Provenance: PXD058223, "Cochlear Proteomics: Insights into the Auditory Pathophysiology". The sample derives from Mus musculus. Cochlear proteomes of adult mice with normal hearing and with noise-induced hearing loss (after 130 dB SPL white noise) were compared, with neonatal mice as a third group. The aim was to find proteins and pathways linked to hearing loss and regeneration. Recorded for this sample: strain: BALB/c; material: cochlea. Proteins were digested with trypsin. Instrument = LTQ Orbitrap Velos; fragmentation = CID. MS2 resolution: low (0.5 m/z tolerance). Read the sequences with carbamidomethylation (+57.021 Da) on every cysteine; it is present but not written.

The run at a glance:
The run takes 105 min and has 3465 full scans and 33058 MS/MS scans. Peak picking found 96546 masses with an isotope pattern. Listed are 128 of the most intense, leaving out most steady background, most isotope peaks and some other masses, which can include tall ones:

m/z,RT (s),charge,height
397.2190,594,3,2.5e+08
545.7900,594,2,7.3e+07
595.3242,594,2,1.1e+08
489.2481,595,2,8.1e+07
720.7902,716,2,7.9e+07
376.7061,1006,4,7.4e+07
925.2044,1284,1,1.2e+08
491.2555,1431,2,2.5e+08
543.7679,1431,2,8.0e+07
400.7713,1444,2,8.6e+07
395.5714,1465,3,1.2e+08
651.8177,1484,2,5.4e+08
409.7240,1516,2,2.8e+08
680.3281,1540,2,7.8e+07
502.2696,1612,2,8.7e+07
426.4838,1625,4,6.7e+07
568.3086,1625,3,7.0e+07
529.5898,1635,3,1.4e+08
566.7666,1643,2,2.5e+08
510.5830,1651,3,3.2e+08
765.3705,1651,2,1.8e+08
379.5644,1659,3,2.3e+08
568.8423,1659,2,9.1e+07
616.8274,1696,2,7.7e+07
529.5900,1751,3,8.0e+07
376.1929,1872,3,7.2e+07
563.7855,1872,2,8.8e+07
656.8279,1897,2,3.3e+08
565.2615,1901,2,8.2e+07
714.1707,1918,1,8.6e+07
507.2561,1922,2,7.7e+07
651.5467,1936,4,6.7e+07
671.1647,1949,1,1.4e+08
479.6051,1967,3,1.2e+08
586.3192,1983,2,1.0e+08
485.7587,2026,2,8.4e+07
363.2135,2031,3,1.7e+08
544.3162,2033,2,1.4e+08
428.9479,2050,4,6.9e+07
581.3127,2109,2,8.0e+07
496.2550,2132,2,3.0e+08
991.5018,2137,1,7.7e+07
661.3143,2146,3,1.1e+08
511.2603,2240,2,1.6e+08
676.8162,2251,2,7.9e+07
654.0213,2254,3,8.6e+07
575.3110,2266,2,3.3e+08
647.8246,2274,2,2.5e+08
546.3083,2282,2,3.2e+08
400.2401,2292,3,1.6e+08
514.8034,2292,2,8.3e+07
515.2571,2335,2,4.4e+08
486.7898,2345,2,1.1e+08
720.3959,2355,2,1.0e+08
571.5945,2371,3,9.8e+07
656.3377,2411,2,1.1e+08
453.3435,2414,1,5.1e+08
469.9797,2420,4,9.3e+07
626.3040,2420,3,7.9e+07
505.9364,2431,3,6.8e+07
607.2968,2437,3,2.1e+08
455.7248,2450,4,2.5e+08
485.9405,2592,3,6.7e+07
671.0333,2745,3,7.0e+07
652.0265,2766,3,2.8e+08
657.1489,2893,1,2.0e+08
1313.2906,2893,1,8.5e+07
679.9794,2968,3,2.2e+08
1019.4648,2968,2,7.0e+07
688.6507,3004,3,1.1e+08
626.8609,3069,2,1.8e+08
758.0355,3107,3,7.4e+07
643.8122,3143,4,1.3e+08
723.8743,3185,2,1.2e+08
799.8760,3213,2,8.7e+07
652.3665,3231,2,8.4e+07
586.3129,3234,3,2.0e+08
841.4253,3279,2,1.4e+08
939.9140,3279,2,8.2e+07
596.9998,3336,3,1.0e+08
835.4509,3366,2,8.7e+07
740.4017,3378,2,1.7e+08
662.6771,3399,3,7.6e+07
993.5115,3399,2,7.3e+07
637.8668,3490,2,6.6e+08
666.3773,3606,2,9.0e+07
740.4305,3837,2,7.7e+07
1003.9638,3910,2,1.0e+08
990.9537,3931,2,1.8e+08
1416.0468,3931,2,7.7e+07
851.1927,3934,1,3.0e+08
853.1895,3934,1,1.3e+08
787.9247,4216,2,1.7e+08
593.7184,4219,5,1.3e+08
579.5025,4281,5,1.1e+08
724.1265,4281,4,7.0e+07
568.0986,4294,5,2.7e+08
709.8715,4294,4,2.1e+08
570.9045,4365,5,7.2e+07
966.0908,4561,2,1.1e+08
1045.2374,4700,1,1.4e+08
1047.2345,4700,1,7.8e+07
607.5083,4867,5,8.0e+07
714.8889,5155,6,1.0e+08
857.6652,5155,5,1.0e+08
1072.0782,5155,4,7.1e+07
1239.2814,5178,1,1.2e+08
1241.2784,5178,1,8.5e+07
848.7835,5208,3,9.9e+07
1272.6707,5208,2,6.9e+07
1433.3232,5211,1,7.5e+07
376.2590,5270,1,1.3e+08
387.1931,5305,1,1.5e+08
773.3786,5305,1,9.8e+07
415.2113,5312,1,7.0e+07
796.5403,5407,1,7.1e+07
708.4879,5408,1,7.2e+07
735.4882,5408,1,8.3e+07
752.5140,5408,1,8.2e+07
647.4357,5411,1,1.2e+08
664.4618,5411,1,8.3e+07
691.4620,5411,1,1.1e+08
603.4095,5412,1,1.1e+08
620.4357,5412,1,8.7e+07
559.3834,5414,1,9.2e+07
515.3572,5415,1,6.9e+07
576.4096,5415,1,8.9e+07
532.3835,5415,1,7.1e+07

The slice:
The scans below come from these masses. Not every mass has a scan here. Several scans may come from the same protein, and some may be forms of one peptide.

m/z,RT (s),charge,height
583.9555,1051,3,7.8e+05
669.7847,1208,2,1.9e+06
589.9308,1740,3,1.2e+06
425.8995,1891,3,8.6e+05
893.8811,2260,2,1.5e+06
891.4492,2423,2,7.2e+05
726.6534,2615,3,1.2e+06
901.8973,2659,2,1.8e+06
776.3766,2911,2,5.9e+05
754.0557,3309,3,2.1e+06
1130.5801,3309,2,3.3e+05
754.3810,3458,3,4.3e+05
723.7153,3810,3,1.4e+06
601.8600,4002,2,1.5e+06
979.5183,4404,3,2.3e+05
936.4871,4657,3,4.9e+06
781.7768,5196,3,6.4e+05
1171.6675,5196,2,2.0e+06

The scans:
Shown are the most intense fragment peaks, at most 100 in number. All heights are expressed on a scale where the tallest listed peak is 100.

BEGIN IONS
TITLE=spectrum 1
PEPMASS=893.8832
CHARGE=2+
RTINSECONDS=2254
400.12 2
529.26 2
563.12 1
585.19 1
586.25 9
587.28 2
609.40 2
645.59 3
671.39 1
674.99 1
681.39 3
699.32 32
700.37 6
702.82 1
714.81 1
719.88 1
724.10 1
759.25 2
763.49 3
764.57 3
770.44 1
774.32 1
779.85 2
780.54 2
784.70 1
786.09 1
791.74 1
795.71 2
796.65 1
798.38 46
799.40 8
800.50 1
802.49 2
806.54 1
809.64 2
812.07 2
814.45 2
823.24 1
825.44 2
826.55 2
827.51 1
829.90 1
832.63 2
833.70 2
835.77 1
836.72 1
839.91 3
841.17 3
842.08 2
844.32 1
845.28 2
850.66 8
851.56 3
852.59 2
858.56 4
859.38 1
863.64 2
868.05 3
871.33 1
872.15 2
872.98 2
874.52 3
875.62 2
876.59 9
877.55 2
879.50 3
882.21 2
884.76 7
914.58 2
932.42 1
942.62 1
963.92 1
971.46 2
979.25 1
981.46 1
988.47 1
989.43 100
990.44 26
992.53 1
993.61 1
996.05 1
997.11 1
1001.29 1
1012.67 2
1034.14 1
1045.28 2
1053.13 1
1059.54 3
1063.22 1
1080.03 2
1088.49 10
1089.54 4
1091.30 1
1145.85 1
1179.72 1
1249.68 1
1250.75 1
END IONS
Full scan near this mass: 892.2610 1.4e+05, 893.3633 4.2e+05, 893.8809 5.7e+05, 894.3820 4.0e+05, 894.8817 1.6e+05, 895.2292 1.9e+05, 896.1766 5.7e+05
Marked peaks: no assignments
Peptide: none found

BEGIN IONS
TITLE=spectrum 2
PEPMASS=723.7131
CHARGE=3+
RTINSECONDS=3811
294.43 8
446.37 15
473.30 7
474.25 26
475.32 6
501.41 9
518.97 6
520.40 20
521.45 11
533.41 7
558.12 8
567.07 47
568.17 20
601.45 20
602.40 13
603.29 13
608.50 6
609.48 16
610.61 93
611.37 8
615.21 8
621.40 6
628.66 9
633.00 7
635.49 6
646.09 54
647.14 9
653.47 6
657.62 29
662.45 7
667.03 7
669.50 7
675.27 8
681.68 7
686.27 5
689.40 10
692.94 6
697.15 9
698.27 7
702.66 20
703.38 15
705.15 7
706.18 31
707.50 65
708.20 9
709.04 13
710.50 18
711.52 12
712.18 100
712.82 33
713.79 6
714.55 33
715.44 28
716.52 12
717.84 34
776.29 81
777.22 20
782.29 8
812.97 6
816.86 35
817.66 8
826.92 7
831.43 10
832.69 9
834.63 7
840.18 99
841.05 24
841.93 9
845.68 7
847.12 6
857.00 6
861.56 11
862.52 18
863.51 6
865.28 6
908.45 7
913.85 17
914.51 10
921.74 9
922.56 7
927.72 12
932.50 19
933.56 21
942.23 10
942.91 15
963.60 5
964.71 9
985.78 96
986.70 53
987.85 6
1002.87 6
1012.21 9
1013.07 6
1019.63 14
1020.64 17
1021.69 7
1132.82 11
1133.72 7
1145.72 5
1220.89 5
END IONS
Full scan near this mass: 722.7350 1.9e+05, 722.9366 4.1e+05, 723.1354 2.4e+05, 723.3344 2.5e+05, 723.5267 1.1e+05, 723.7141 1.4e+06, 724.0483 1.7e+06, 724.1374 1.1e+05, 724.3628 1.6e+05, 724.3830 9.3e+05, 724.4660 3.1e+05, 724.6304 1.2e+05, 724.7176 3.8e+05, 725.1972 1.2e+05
Marked peaks: y4 at 520.40 | y5 +D at 635.49 | y7^2 +QK at 446.37 | y10 +PSG at 1132.82 | y10^2 at 567.07 | y11^2 +S at 610.61 | y12^2 +A at 646.09 | y14^2 +LF at 776.29 | y15^2 +Q at 840.18 | y16^2 +F at 913.85 | y16^3 at 609.48 | y17^2 +G at 942.23 | y17^3 at 628.66 | y18^2 +S at 985.78 | y18^3 at 657.62 | b5-H2O at 473.30 | b9-H2O at 932.50 | b19^2 or y19-H2O^2 at 1012.21 | prec-H2O^3 at 717.84 | y10+i at 1133.72
Peptide: QASGFQLFASPSGQKDLLFK
Match confidence: almost certain, 99%
Other candidates: none found
Source protein: Lactotransferrin (Ltf, P08071)

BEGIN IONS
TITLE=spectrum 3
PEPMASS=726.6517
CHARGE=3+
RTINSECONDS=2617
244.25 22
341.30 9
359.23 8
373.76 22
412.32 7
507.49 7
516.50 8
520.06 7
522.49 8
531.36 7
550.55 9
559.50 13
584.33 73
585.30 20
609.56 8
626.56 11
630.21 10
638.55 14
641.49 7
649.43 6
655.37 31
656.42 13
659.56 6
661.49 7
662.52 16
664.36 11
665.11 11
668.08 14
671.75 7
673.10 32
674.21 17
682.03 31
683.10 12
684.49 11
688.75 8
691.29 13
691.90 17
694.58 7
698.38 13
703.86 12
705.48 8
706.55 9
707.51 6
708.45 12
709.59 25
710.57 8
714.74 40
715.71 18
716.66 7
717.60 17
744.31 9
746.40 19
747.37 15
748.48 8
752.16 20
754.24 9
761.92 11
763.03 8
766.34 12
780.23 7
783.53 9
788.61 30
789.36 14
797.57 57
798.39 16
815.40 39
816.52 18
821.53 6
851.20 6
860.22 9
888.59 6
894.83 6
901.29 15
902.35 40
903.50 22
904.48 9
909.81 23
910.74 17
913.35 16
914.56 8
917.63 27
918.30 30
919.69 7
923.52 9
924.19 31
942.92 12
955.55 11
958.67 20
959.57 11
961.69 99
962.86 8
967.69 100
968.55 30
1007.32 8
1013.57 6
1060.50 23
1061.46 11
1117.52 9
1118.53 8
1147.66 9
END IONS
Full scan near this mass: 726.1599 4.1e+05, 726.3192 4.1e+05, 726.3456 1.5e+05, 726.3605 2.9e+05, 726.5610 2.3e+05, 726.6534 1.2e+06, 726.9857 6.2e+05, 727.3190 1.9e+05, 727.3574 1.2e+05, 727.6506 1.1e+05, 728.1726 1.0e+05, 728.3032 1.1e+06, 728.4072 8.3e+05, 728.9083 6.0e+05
Marked peaks: y3 +DPK at 359.23 | y6 +PGA at 584.33 | y7 +A at 655.37 | y8 +C at 815.40 | y9 +S at 902.35 | y11 +SQ at 1117.52 | y11^2 at 559.50 | y13^2 +FF at 706.55 | b6 at 766.34 | b7 +F at 913.35 | b8 +F at 1060.50 | b10^2 +SQ at 638.55 | b11^2 +S at 682.03 | b13^2 +CA at 797.57 | b16^2 +PGA at 909.81 | b17^2 +D at 967.69 | y4-H2O at 412.32 | y2 or y5^2 at 244.25 | b12^2 or y14-H2O^2 at 761.92 | y6+i at 585.30 | y7+i at 656.42 | y8+i at 816.52 | y9+i at 903.50 | b8+i at 1061.46
Peptide: SCKFNEFFSQSCAPGADPK with an M+1 precursor
Match confidence: highly likely, 90%
Other candidates: none found
Source protein: Lactotransferrin (Ltf, P08071)

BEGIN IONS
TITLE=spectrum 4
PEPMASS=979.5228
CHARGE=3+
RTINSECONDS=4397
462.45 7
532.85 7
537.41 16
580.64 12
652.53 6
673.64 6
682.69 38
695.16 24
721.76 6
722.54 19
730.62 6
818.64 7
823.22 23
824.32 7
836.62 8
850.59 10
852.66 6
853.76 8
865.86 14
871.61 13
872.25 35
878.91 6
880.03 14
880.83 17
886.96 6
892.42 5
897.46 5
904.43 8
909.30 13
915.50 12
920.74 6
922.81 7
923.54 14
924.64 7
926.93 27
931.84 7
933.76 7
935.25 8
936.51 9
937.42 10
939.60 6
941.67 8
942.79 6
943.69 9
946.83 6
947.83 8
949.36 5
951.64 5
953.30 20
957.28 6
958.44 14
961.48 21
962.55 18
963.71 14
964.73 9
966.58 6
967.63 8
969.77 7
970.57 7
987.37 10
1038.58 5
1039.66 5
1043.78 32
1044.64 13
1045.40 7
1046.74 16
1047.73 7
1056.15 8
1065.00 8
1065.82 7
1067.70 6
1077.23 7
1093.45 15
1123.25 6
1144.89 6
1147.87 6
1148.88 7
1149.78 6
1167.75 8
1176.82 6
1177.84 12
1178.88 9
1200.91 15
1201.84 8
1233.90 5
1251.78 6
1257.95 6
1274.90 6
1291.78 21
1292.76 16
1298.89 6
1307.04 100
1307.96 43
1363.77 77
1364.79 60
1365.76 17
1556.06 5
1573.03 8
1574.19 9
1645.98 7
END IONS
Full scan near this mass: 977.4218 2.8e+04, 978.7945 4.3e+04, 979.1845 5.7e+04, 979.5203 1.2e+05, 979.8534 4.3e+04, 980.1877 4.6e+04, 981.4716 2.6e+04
Marked peaks: y4 at 537.41 | y8 at 923.54 | y8^2 at 462.45 | y9 +D at 1038.58 | y10 +E at 1167.75 | y12 +PV at 1363.77 | y12^2 at 682.69 | y15^2 +PAL at 823.22 | y16^2 +N at 880.03 | y17^2 +I at 936.51 | y18^2 +T at 987.37 | y19^2 +L at 1043.78 | y20^2 +V at 1093.45 | y22^2 +SQ at 1200.91 | y24^2 +PD at 1307.04 | y25^3 +I at 909.30 | b8 at 850.59 | b11 +LTI at 1177.84 | b12 +N at 1291.78 | b13^2 +P at 695.16 | b15 +AL at 1573.03 | b10-H2O at 1046.74 | y8+i at 924.64 | b11+i at 1178.88 | b12+i at 1292.76 | y12+i at 1364.79 | b15+i at 1574.19
Peptide: LPIPDSQVLTINPALPVEDAAEDYARK with an M+1 precursor
Match confidence: highly likely, 85%
Other candidates: none found
Source protein: 6-phosphogluconolactonase (Pgls, Q9CQ60)

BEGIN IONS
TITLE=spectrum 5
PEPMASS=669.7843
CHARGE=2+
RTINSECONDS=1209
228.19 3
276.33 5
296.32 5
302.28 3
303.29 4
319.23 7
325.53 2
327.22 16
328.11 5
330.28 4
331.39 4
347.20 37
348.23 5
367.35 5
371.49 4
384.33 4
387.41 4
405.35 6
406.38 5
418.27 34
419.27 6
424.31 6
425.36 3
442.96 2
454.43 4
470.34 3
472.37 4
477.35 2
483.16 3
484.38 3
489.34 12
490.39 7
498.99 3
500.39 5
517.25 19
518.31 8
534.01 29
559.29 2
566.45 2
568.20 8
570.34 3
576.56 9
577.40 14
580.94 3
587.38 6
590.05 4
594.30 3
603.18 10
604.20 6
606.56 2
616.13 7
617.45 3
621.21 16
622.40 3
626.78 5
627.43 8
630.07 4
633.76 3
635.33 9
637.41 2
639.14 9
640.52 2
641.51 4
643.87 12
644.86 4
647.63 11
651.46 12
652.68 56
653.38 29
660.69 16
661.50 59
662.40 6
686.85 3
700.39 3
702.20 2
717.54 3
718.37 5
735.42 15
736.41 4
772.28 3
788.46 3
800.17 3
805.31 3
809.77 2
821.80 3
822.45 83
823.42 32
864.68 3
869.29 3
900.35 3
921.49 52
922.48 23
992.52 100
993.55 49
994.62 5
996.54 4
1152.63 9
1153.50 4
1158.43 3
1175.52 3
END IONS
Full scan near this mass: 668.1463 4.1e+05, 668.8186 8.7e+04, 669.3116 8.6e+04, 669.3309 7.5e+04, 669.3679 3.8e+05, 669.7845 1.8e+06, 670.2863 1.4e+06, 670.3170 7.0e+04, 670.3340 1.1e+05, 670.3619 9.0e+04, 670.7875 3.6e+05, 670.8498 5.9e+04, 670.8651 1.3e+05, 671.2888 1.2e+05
Marked peaks: y2 +EK at 276.33 | y3 +E at 405.35 | y5 +SE at 621.21 | y6 +N at 735.42 | y7 +S at 822.45 | y8 +V at 921.49 | y9 +A at 992.52 | y10 +C at 1152.63 | b2 +WC at 347.20 | b3 +A at 418.27 | b4 +V at 517.25 | b6-H2O at 700.39 | b7-NH3 at 788.46 | b10-NH3 at 1175.52 | a2 at 319.23 | a4 at 489.34 | prec-H2O^2 at 660.69 | b3+i at 419.27 | b4+i at 518.31 | y5+i at 622.40 | y6+i at 736.41 | y7+i at 823.42 | y8+i at 922.48 | y9+i at 993.55 | y10+i at 1153.50
Peptide: WCAVSNSEEEK
Match confidence: almost certain, 99%
Other candidates: none found
Source protein: Lactotransferrin (Ltf, P08071)

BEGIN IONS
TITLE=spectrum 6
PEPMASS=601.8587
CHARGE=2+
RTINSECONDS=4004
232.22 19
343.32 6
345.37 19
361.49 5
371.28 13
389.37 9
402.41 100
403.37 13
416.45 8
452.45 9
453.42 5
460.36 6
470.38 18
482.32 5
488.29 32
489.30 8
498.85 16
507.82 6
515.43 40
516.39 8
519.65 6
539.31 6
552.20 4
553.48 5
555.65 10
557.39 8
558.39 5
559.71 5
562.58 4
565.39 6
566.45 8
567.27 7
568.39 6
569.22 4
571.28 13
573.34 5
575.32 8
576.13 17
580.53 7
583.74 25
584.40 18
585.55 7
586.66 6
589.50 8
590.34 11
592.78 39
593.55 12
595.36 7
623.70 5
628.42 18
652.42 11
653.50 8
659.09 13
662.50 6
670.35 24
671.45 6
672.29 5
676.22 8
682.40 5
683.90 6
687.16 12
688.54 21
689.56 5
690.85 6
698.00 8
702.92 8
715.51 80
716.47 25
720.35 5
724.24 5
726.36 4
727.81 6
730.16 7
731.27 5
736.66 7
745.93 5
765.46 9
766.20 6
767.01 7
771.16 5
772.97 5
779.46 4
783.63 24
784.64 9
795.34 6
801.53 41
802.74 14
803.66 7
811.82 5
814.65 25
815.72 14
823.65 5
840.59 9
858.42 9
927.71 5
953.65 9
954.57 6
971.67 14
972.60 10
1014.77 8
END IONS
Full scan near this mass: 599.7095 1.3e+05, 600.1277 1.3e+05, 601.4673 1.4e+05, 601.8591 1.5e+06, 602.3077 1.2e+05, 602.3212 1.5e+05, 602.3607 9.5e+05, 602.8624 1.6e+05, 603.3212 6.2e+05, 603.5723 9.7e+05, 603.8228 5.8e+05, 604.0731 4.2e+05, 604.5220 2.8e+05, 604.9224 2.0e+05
Marked peaks: y2 +GR at 232.22 | y3 +I at 345.37 | y4 +G at 402.41 | y5 +L at 515.43 | y6 +L at 628.42 | y7 +S at 715.51 | y8 +V at 814.65 | y9 +L at 927.71 | y10 +S at 1014.77 | b4 at 389.37 | b5 +V at 488.29 | b6 +S at 575.32 | b7 +L at 688.54 | b8 +L at 801.53 | b10 +GI at 971.67 | b4-H2O at 371.28 | b5-H2O at 470.38 | b6-H2O at 557.39 | b8-H2O at 783.63 | b9-H2O at 840.59 | b10-H2O at 953.65 | a5 at 460.36 | prec-H2O^2 at 592.78 | y4+i at 403.37 | b5+i at 489.30 | y5+i at 516.39 | b7+i at 689.56 | y7+i at 716.47 | b8-H2O+i at 784.64 | y8+i at 815.72 | b10-H2O+i at 954.57 | b10+i at 972.60
Peptide: TSSLVSLLGIGR
Match confidence: almost certain, 99%
Other candidates: none found
Source protein: Solute carrier family 4 member 11 (Slc4a11, A2AJN7)

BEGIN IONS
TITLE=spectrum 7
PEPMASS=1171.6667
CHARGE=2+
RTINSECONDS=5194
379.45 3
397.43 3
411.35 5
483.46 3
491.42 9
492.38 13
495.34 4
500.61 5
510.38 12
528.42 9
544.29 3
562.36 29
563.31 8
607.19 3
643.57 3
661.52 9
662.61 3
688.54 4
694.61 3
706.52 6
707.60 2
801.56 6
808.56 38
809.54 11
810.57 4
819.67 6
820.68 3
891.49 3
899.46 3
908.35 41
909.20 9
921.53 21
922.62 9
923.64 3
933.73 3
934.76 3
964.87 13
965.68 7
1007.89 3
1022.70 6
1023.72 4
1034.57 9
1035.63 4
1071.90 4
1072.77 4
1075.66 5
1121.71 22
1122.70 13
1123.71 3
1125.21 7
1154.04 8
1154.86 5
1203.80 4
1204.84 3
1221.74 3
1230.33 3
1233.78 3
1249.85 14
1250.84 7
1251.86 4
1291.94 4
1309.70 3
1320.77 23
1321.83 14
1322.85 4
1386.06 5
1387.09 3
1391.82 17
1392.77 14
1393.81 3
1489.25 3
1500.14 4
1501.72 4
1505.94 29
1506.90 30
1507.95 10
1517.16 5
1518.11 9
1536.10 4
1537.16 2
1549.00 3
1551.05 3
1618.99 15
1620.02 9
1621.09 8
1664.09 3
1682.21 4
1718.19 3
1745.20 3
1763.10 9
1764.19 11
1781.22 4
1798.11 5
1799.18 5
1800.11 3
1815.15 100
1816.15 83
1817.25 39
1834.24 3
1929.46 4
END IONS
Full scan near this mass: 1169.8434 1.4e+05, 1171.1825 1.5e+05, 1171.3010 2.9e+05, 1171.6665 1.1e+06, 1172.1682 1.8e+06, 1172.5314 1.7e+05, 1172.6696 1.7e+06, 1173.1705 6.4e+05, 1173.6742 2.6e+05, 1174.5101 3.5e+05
Marked peaks: y5 at 491.42 | y6 +A at 562.36 | y7 +V at 661.52 | y8 +F at 808.56 | y9 +I at 921.53 | y10 +I at 1034.57 | y11 +S at 1121.71 | y12 +Q at 1249.85 | y13 +A at 1320.77 | y14 +A at 1391.82 | y15 +N at 1505.94 | y16 +L at 1618.99 | y17 +V at 1718.19 | y18 +P at 1815.15 | y18^2 at 908.35 | y19^2 +L at 964.87 | y21^2 +LT at 1071.90 | b5 at 528.42 | b10 at 1022.70 | b12 +AQ at 1221.74 | b16 at 1682.21 | b17 +V at 1781.22 | y6-H2O at 544.29 | y18-NH3 at 1798.11 | b4-H2O at 397.43 | b5-H2O at 510.38 | b7-H2O at 706.52 | b8-H2O at 819.67 | b9-H2O at 933.73 | b9-NH3 at 934.76 | b11-H2O at 1075.66 | b12-H2O at 1203.80 | b15-H2O at 1517.16 | b15-NH3 at 1518.11 | b16-H2O at 1664.09 | b17-H2O at 1763.10 | b17-NH3 at 1764.19 | b18-H2O at 1834.24 | y6+i at 563.31 | y7+i at 662.61 | b7-H2O+i at 707.60 | y8+i at 809.54 | b8-H2O+i at 820.68 | y9+i at 922.62 | b10+i at 1023.72 | y10+i at 1035.63 | y11+i at 1122.70 | y12+i at 1250.84 | y13+i at 1321.83 | y14+i at 1392.77 | y16+i at 1620.02 | y18-NH3+i at 1799.18 | y18+i at 1816.15
Peptide: VTLTLPVLNAAQSIIFVATGEGK
Match confidence: almost certain, 99%
Other candidates: none found
Source protein: 6-phosphogluconolactonase (Pgls, Q9CQ60)

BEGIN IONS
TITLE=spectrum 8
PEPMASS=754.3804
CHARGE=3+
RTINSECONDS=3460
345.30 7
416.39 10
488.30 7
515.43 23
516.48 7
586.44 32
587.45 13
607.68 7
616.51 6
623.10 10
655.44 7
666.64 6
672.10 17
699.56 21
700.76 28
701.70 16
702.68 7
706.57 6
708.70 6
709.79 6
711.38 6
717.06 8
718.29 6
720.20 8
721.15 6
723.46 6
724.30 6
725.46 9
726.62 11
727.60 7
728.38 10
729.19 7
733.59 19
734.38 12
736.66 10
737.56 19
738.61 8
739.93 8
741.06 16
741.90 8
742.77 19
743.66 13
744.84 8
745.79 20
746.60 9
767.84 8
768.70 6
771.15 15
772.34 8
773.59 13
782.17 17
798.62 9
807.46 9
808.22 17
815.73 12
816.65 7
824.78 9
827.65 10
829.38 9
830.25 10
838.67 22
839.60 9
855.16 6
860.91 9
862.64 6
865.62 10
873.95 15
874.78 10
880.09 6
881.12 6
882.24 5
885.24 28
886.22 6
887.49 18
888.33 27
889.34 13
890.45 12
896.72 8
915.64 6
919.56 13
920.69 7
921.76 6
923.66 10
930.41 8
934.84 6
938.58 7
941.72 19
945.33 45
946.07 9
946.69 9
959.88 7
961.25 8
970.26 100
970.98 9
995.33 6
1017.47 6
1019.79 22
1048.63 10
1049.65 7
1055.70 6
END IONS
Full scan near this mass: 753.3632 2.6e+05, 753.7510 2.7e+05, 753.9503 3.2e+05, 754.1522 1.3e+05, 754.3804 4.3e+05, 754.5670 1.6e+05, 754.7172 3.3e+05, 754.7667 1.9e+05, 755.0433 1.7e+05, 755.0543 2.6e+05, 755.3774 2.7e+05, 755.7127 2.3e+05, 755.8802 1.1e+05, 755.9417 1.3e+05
Marked peaks: y3 +AVR at 345.30 | y4 +A at 416.39 | y5 +V at 515.43 | y6 +A at 586.44 | y7 +L at 699.56 | y8 +Y at 862.64 | y9 +G at 919.56 | y10 +E at 1048.63 | y12^2 +PV at 623.10 | y15^2 +VNR at 807.46 | y16^2 +C at 887.49 | y17^2 +D at 945.33 | b5 at 488.30 | b9 at 1017.47 | b12^2 +PVE at 672.10 | b14^2 +GY at 782.17 | b15^2 +L at 838.67 | b16^2 +A at 873.95 | b17^2 +V at 923.66 | y5+i at 516.48 | y6+i at 587.45 | y9+i at 920.69 | y10+i at 1049.65
Peptide: SN[Deamidated]GLDCVNRPVEGYLAVAAVR
Match confidence: highly likely, 95%
Other candidates: none found
Source protein: Lactotransferrin (Ltf, P08071)

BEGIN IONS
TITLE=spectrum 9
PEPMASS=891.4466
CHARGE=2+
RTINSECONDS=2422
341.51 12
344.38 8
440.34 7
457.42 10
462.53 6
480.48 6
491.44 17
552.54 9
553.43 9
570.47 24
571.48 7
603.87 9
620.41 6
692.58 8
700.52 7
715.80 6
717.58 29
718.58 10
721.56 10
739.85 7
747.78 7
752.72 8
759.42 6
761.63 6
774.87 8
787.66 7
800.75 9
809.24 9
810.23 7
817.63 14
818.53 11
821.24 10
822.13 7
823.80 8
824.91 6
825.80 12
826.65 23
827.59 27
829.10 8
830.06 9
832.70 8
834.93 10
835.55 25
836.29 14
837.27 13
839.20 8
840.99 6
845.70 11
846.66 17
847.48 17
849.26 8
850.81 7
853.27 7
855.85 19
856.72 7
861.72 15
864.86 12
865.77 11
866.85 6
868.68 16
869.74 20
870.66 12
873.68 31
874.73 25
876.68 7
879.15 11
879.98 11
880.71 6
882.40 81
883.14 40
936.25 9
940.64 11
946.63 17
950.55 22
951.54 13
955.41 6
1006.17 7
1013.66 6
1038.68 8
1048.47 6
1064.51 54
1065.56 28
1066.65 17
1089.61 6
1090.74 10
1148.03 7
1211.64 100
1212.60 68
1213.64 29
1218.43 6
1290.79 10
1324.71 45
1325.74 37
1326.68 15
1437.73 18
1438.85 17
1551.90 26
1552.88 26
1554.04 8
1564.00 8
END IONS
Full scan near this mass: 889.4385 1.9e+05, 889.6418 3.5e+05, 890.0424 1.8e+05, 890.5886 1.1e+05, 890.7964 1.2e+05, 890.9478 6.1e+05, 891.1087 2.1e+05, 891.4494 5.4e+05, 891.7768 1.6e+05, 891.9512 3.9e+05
Marked peaks: y4 at 491.44 | y5 +E at 620.41 | y6 +T at 721.56 | y7 +N at 835.55 | y8 +D at 950.55 | y9 +N at 1064.51 | y10 +F at 1211.64 | y11 +L at 1324.71 | y12 +L at 1437.73 | y13 +N at 1551.90 | b3 +TKN at 344.38 | b4 +L at 457.42 | b5 +L at 570.47 | b6 +F at 717.58 | b8 +ND at 946.63 | b11 +NTE at 1290.79 | b13 +CL at 1564.00 | b4-NH3 at 440.34 | b5-H2O at 552.54 | b5-NH3 at 553.43 | b6-NH3 at 700.52 | prec-H2O^2 at 882.40 | b5+i at 571.48 | b6+i at 718.58 | y8+i at 951.54 | y9+i at 1065.56 | y10+i at 1212.60 | y11+i at 1325.74 | y12+i at 1438.85 | y13+i at 1552.88
Peptide: TKNLLFNDNTECLAK with an M+1 precursor
Match confidence: highly likely, 90%
Other candidates: none found
Source protein: Lactotransferrin (Ltf, P08071)

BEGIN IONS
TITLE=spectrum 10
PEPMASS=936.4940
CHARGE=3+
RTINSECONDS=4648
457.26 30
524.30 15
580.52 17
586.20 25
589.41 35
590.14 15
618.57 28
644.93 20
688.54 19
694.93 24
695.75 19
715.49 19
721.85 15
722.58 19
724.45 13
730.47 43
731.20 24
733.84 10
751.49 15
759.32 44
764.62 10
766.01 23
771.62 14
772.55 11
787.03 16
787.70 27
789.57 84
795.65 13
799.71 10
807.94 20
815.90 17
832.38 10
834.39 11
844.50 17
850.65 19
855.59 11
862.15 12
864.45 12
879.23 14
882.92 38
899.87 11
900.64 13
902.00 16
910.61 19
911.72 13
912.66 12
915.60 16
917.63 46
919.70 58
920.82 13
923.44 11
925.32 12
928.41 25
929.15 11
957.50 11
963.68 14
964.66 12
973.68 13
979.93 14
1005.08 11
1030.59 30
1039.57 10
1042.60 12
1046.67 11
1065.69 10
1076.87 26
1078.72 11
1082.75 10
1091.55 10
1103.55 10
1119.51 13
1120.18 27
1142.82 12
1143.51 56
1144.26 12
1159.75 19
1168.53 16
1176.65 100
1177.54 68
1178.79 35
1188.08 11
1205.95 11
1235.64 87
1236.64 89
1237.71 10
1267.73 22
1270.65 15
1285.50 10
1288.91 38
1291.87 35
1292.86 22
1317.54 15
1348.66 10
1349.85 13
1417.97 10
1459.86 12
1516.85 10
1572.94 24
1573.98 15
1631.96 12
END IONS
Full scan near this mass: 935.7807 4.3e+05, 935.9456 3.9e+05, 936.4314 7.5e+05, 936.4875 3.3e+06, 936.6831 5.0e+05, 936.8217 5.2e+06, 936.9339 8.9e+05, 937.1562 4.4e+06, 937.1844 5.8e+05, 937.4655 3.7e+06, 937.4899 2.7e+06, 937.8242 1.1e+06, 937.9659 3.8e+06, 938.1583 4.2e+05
Marked peaks: y4 at 524.30 | y6 +AE at 724.45 | y8 +DA at 910.61 | y9 +E at 1039.57 | y11 +PV at 1235.64 | y11^2 at 618.57 | y12 +L at 1348.66 | y14 +PA at 1516.85 | y14^2 at 759.32 | y15^2 +N at 815.90 | y18^2 +LTI at 979.93 | b7 at 751.49 | b8 +V at 850.65 | b9 +L at 963.68 | b11^2 +TI at 589.41 | b12 +N at 1291.87 | b13^2 +P at 694.93 | b14 +A at 1459.86 | b14^2 at 730.47 | b15 +L at 1572.94 | b15^2 at 787.03 | b20^2 at 1042.60 | b22^2 +AE at 1142.82 | b25^2 +DYA at 1317.54 | b10-H2O at 1046.67 | b11-H2O at 1159.75 | y8+i at 911.72 | b12+i at 1292.86 | b15+i at 1573.98
Peptide: LPIPDSQVLTINPALPVEDAAEDYAR
Match confidence: highly likely, 90%
Other candidates: none found
Source protein: 6-phosphogluconolactonase (Pgls, Q9CQ60)

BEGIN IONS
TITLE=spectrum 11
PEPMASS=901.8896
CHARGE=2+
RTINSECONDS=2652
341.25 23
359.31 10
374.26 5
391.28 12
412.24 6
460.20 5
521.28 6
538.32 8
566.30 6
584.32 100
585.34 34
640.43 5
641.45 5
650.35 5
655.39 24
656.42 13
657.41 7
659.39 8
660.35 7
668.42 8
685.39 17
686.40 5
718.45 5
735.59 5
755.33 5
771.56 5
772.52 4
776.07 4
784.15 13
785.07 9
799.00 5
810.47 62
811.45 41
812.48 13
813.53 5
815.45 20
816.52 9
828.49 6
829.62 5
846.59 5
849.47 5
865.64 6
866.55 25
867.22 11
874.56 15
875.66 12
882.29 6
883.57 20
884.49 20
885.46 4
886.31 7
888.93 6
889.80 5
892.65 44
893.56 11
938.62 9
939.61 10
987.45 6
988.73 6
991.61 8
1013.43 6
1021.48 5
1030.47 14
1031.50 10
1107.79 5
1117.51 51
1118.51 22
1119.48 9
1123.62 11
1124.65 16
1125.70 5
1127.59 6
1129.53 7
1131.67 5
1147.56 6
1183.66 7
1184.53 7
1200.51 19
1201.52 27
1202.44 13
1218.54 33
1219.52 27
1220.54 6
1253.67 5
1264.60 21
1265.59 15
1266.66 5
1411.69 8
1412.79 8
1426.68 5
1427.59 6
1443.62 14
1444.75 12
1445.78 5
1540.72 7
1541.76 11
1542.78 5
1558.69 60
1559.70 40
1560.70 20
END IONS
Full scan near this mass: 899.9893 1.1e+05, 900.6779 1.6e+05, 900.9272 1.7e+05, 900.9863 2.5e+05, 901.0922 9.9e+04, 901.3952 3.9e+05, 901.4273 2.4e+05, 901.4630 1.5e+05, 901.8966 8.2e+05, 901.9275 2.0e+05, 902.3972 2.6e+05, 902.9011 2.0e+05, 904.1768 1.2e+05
Marked peaks: y3 +DPK at 359.31 | y6 +PGA at 584.32 | y7 +A at 655.39 | y8 +C at 815.45 | y10 +QS at 1030.47 | y11 +S at 1117.51 | y12 +F at 1264.60 | y13 +F at 1411.69 | b3 +FNE at 391.28 | b4 +F at 538.32 | b5 +F at 685.39 | b8 +SQS at 987.45 | b9 +C at 1147.56 | b10 +A at 1218.54 | b13 +PGA at 1443.62 | b14 +D at 1558.69 | y3-H2O at 341.25 | y4-H2O at 412.24 | y6-H2O at 566.30 | y9-H2O at 884.49 | y10-NH3 at 1013.43 | b3-NH3 at 374.26 | b4-NH3 at 521.28 | b5-NH3 at 668.42 | b6-NH3 at 755.33 | b9-H2O at 1129.53 | b10-H2O at 1200.51 | b10-NH3 at 1201.52 | b13-NH3 at 1426.68 | prec-H2O^2 at 892.65 | y6+i at 585.34 | y7+i at 656.42 | b5+i at 686.40 | y8+i at 816.52 | y10+i at 1031.50 | y11+i at 1118.51 | b10-NH3+i at 1202.44 | b10+i at 1219.52 | y12+i at 1265.59 | y13+i at 1412.79 | b13-NH3+i at 1427.59 | b13+i at 1444.75 | b14+i at 1559.70
Peptide: FNEFFSQSCAPGADPK with an M+1 precursor
Match confidence: highly likely, 90%
Other candidates: none found
Source protein: Lactotransferrin (Ltf, P08071)

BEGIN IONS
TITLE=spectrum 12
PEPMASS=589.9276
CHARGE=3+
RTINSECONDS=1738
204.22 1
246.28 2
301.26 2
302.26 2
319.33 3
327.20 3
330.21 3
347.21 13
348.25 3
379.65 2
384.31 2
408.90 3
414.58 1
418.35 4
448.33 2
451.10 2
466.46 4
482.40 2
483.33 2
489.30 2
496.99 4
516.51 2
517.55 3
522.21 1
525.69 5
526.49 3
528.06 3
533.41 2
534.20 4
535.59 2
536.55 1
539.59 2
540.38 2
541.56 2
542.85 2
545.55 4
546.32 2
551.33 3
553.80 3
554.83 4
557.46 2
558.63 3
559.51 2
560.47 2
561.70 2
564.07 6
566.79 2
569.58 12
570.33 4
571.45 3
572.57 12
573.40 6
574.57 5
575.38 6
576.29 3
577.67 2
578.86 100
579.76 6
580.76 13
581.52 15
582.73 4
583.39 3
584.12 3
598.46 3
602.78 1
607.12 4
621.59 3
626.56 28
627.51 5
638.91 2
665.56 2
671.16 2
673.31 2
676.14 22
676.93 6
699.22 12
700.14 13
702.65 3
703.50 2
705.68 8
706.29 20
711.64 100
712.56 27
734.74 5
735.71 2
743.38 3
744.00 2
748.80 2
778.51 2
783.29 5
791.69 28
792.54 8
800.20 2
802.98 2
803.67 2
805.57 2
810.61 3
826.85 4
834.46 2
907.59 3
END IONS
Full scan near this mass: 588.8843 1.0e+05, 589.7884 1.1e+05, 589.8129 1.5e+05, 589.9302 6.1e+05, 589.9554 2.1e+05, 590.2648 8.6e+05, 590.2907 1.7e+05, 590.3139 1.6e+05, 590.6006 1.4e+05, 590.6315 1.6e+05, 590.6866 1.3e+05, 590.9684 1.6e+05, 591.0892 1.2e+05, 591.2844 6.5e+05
Marked peaks: y10^2 at 626.56 | y11^2 +V at 676.14 | y12^2 +A at 711.64 | y13^2 +C at 791.69 | b2 +WC at 347.21 | b6-H2O at 700.14
Peptide: WCAVSNSEEEKCLR
Match confidence: highly likely, 90%
Other candidates: none found
Source protein: Lactotransferrin (Ltf, P08071)

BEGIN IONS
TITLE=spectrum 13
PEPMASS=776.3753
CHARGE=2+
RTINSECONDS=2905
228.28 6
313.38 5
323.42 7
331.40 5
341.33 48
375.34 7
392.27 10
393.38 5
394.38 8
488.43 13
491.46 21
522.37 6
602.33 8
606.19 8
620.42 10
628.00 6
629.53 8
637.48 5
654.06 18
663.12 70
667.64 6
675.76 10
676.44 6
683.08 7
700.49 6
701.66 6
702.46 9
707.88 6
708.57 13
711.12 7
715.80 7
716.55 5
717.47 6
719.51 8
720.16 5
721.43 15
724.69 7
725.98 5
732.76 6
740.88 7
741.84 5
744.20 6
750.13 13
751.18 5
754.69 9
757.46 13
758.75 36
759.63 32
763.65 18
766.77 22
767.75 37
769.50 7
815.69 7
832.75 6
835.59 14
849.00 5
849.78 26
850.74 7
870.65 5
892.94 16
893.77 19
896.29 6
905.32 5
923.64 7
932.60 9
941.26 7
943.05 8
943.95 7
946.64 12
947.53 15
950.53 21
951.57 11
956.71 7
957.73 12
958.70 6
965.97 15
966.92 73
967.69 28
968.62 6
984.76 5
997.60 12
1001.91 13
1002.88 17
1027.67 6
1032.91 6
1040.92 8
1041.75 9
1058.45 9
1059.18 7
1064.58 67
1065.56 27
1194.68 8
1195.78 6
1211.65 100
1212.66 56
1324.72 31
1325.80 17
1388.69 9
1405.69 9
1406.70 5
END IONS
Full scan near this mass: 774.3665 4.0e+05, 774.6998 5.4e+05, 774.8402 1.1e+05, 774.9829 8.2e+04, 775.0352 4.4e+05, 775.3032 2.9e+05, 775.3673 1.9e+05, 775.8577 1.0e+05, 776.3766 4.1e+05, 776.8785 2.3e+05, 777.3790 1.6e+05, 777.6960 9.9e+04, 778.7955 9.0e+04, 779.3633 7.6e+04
Marked peaks: y3 +LAK at 331.40 | y4 +C at 491.46 | y5 +E at 620.42 | y6 +T at 721.43 | y7 +N at 835.59 | y8 +D at 950.53 | y9 +N at 1064.58 | y10 +F at 1211.65 | y11 +L at 1324.72 | y11^2 at 663.12 | y12^2 +L at 719.51 | b2 +NL at 228.28 | b3 +L at 341.33 | b4 +F at 488.43 | b5 +N at 602.33 | b6 +D at 717.47 | b8 +NT at 932.60 | b12 at 1405.69 | y10-NH3 at 1194.68 | y11-H2O^2 at 654.06 | b3-H2O at 323.42 | b6-NH3 at 700.49 | b12-NH3 at 1388.69 | prec-H2O^2 at 767.75 | y8+i at 951.57 | y9+i at 1065.56 | y10-NH3+i at 1195.78 | y10+i at 1212.66 | y11+i at 1325.80 | b12+i at 1406.70
Peptide: NLLFNDNTECLAK
Match confidence: almost certain, 99%
Other candidates: none found
Source protein: Lactotransferrin (Ltf, P08071)

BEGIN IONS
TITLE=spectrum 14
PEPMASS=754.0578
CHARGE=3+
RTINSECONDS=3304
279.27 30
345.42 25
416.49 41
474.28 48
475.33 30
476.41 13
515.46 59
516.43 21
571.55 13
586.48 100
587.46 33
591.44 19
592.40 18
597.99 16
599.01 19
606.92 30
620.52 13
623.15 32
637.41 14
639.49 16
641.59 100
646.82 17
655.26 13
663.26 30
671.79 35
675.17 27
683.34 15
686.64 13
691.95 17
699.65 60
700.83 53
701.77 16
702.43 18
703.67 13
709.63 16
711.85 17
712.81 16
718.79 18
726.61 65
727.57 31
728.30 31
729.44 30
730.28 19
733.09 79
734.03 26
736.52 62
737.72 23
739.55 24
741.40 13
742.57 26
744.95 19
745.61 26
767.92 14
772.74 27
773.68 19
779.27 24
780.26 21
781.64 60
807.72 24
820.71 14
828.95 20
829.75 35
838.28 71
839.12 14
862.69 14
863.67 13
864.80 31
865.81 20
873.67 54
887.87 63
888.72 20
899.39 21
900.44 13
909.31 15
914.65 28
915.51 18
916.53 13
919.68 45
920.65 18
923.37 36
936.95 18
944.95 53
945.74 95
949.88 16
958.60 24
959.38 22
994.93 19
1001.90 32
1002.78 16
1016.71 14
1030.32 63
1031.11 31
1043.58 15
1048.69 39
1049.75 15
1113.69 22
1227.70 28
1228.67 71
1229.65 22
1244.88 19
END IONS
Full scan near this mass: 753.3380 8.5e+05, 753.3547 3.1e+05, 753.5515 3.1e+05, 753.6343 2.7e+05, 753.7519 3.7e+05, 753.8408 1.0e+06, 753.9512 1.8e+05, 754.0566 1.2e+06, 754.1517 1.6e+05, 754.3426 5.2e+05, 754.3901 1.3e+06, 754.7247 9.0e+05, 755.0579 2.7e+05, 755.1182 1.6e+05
Relative to scan 8, the neutral mass is about 0.97 Da lighter. Recurring here: that scan's y7, y8, y9, y10, y12^2, y15^2, y16^2 and y17^2.
Marked peaks: y3 +AVR at 345.42 | y4 +A at 416.49 | y5 +V at 515.46 | y6 +A at 586.48 | y7 +L at 699.65 | y8 +Y at 862.69 | y9 +G at 919.68 | y10 +E at 1048.69 | y12 +PV at 1244.88 | y12^2 at 623.15 | y15^2 +VNR at 807.72 | y16^2 +C at 887.87 | y17^2 +D at 944.95 | y18^2 +L at 1001.90 | y19^2 +G at 1030.32 | b10 at 1113.69 | b11^2 +V at 606.92 | b12^2 +E at 671.79 | b14^2 +GY at 781.64 | b15^2 +L at 838.28 | b16^2 +A at 873.67 | b17^2 +V at 923.37 | b18^2 +A at 958.60 | b20^2 +AV at 1043.58 | y5+i at 516.43 | y6+i at 587.46 | y9+i at 920.65 | y10+i at 1049.75
Peptide: SNGLDCVNRPVEGYLAVAAVR
Match confidence: almost certain, 99%
Other candidates: none found
Source protein: Lactotransferrin (Ltf, P08071)

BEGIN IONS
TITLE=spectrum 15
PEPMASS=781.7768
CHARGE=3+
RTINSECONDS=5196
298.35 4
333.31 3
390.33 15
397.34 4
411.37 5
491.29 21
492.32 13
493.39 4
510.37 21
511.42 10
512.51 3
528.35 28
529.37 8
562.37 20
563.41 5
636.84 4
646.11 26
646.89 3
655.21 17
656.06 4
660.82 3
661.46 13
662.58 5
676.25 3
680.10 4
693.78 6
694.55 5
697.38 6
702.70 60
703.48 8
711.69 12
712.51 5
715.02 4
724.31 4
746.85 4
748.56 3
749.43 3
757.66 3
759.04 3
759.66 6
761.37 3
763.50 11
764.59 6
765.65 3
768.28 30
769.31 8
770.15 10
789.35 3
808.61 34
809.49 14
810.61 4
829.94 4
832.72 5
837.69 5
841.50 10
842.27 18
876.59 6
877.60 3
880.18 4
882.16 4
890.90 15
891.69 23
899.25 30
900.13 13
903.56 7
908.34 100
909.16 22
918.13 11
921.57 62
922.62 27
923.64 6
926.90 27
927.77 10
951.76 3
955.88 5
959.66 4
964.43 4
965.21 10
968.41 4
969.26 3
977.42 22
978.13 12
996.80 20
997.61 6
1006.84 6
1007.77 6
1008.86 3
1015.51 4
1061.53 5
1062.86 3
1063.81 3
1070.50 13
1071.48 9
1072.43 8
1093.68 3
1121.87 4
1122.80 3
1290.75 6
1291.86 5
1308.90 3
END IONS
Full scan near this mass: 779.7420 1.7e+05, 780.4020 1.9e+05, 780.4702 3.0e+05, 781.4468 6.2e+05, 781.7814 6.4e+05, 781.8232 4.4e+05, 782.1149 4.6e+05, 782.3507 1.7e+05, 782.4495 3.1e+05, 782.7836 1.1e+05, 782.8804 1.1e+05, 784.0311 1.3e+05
Marked peaks: y3 +EGK at 333.31 | y4 +G at 390.33 | y5 +T at 491.29 | y6 +A at 562.37 | y7 +V at 661.46 | y8 +F at 808.61 | y9 +I at 921.57 | y18^2 at 908.34 | y19^2 +L at 965.21 | b5 at 528.35 | b8 +PVL at 837.69 | b15^2 at 768.28 | b16^2 +F at 842.27 | b17^2 +V at 891.69 | y9-H2O at 903.56 | b4-H2O at 397.34 | b5-H2O at 510.37 | b18-H2O^2 at 918.13 | b5-H2O+i at 511.42 | b5+i at 529.37 | y6+i at 563.41 | y7+i at 662.58 | y8+i at 809.49 | y9+i at 922.62
Peptide: VTLTLPVLN[Deamidated]AAQSIIFVATGEGK
Match confidence: about even, 50%
Other candidates: VTLTLPVLNAAQ[Deamidated]SIIFVATGEGK (about even, 40%)
The fragments leave the site open.
Source protein: 6-phosphogluconolactonase (Pgls, Q9CQ60)

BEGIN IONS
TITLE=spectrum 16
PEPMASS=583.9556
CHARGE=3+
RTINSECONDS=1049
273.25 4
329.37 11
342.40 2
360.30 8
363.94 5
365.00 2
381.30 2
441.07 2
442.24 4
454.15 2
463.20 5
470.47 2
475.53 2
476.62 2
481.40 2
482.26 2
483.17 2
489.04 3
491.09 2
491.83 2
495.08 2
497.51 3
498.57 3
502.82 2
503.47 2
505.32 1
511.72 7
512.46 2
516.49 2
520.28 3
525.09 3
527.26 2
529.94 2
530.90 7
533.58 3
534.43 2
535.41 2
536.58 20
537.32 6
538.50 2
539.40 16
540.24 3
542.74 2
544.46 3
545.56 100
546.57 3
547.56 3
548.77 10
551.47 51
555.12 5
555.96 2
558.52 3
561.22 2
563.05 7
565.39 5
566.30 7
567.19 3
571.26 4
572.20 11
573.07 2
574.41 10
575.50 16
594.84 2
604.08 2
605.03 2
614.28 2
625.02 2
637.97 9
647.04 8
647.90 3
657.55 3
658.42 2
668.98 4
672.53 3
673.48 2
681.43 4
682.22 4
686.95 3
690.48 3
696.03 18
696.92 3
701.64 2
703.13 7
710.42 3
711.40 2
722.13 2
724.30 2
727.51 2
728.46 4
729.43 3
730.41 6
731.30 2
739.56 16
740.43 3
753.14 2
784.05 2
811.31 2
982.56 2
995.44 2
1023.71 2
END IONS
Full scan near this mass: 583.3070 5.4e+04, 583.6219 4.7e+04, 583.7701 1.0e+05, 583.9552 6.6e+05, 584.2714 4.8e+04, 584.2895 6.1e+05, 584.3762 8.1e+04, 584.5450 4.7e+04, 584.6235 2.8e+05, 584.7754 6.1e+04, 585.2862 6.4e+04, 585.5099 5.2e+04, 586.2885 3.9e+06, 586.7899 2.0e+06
Marked peaks: no assignments
Peptide: ASMTLSGYLPPLCDPK
Match confidence: less likely, 35%
Other candidates: none found
Source protein: Patatin-like phospholipase domain-containing protein 6 (Pnpla6, Q3TRM4), if the peptide is right

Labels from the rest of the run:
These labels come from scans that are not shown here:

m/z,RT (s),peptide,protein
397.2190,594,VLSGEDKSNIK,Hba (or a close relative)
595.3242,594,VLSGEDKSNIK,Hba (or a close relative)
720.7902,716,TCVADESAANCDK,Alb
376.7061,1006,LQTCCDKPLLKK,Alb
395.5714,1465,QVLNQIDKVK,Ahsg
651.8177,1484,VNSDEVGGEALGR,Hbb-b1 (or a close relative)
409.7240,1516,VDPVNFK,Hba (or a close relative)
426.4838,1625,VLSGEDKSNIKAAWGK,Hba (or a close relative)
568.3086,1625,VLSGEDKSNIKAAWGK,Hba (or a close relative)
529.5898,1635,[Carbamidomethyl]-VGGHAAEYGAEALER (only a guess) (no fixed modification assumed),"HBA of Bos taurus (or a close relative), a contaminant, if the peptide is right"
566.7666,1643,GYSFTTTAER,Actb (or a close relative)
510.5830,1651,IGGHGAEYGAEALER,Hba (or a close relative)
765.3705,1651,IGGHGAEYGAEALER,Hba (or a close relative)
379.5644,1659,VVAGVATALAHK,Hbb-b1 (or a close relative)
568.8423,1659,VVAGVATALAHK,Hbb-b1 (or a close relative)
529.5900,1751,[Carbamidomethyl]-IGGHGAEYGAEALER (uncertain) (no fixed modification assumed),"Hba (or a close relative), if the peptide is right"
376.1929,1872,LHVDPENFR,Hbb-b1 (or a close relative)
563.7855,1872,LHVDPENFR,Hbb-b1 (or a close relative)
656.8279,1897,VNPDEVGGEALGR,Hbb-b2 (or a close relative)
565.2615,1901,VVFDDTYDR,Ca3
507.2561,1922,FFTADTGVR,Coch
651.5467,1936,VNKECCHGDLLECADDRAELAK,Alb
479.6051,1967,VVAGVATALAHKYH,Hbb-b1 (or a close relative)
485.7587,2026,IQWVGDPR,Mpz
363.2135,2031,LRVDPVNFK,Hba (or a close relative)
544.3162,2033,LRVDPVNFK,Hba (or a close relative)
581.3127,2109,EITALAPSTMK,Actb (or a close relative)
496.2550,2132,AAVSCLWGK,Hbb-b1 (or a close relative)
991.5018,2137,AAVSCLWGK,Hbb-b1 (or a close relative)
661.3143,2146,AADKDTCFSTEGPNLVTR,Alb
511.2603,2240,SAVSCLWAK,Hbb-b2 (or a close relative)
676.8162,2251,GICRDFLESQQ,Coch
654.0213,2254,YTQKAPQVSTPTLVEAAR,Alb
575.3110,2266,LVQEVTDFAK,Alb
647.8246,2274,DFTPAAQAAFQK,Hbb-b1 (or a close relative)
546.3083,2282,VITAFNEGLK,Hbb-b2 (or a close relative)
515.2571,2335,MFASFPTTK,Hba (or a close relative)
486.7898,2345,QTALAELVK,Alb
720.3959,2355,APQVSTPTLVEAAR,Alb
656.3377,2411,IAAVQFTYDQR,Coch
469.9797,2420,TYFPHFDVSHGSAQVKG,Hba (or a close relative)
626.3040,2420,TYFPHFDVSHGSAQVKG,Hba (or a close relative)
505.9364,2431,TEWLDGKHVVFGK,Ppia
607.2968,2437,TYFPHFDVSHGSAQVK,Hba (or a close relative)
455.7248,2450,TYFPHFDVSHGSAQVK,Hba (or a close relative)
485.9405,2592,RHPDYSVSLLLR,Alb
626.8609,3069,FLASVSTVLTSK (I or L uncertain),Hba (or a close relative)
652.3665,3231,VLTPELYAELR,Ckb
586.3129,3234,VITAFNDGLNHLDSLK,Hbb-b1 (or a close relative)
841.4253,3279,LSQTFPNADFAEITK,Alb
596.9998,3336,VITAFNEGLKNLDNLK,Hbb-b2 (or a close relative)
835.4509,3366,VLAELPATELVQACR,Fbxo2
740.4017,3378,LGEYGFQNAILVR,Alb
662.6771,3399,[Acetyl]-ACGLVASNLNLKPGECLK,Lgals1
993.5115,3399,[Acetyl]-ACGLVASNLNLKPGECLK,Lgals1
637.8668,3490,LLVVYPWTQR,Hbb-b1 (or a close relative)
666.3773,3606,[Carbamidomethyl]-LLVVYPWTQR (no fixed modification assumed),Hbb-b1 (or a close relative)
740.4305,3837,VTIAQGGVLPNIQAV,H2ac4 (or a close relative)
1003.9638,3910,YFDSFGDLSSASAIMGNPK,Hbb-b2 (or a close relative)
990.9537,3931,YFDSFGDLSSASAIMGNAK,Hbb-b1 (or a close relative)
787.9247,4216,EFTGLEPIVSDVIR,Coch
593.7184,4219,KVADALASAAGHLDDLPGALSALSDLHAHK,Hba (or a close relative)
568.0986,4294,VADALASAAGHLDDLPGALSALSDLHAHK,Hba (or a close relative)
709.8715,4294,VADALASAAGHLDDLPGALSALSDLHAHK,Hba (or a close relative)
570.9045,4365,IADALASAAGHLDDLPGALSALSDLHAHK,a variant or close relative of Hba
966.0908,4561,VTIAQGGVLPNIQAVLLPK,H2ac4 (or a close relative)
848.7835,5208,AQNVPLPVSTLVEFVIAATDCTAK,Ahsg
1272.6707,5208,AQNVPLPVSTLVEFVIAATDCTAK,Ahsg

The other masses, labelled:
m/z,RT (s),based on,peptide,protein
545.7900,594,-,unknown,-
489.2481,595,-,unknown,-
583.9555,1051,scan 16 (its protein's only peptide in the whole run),ASMTLSGYLPPLCDPK (only a guess),"Pnpla6, if the peptide is right (rests on one peptide)"
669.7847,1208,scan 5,WCAVSNSEEEK,Ltf
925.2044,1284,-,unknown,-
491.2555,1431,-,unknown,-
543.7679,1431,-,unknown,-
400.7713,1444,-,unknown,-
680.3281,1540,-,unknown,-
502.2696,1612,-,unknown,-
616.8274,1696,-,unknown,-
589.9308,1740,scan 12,WCAVSNSEEEKCLR,Ltf
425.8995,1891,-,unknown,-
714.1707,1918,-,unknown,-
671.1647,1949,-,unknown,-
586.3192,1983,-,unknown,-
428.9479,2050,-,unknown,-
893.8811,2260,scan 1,unknown,-
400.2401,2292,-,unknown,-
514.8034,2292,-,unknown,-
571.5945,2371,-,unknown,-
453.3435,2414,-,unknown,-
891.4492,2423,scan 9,TKNLLFNDNTECLAK with an M+1 precursor,Ltf
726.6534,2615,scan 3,SCKFNEFFSQSCAPGADPK with an M+1 precursor,Ltf
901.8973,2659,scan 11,FNEFFSQSCAPGADPK with an M+1 precursor,Ltf
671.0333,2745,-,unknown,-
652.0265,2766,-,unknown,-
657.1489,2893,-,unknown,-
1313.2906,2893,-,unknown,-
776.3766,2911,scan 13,NLLFNDNTECLAK,Ltf
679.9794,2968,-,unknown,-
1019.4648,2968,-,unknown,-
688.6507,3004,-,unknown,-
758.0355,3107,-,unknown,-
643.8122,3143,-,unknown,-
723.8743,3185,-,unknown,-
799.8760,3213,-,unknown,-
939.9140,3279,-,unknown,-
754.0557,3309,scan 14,SNGLDCVNRPVEGYLAVAAVR,Ltf
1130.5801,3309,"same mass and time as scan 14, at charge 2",SNGLDCVNRPVEGYLAVAAVR,Ltf
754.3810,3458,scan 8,SN[Deamidated]GLDCVNRPVEGYLAVAAVR,Ltf
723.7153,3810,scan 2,QASGFQLFASPSGQKDLLFK,Ltf
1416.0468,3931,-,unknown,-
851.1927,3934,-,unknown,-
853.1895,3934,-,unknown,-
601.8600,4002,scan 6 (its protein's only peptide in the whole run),TSSLVSLLGIGR,Slc4a11 (rests on one peptide)
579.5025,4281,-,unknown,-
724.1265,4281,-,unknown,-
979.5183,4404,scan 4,LPIPDSQVLTINPALPVEDAAEDYARK with an M+1 precursor,Pgls
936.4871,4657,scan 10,LPIPDSQVLTINPALPVEDAAEDYAR,Pgls
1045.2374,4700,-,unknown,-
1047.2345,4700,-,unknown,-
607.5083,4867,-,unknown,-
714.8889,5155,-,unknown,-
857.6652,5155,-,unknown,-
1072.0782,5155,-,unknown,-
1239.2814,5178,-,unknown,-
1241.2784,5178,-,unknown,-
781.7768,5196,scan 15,VTLTLPVLN[Deamidated]AAQSIIFVATGEGK (site uncertain),Pgls
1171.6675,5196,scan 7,VTLTLPVLNAAQSIIFVATGEGK,Pgls
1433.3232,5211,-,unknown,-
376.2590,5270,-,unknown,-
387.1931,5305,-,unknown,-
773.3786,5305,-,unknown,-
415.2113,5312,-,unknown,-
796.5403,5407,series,"likely an ethoxylated polymer, in a series with steps of C2H4O",-
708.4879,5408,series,"likely an ethoxylated polymer, in a series with steps of C2H4O",-
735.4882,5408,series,"likely an ethoxylated polymer, in a series with steps of C2H4O",-
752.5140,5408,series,"likely an ethoxylated polymer, in a series with steps of C2H4O",-
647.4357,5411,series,"likely an ethoxylated polymer, in a series with steps of C2H4O",-
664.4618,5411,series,"likely an ethoxylated polymer, in a series with steps of C2H4O",-
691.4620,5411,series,"likely an ethoxylated polymer, in a series with steps of C2H4O",-
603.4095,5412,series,"likely an ethoxylated polymer, in a series with steps of C2H4O",-
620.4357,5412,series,"likely an ethoxylated polymer, in a series with steps of C2H4O",-
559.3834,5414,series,"likely an ethoxylated polymer, in a series with steps of C2H4O",-
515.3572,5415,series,"likely an ethoxylated polymer, in a series with steps of C2H4O",-
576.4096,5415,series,"likely an ethoxylated polymer, in a series with steps of C2H4O",-
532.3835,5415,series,"likely an ethoxylated polymer, in a series with steps of C2H4O",-

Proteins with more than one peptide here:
- Scans 2, 3, 5, 8, 9, 11, 12, 13 and 14: 8 peptides of Lactotransferrin (Ltf, P08071). These scans cover residues 26-39, 300-319, 438-458, 498-516 and 654-668 of its 707 residues.
- Scans 4, 7, 10 and 15: 3 peptides of 6-phosphogluconolactonase (Pgls, Q9CQ60). These scans cover residues 103-129 and 186-208 of its 257 residues.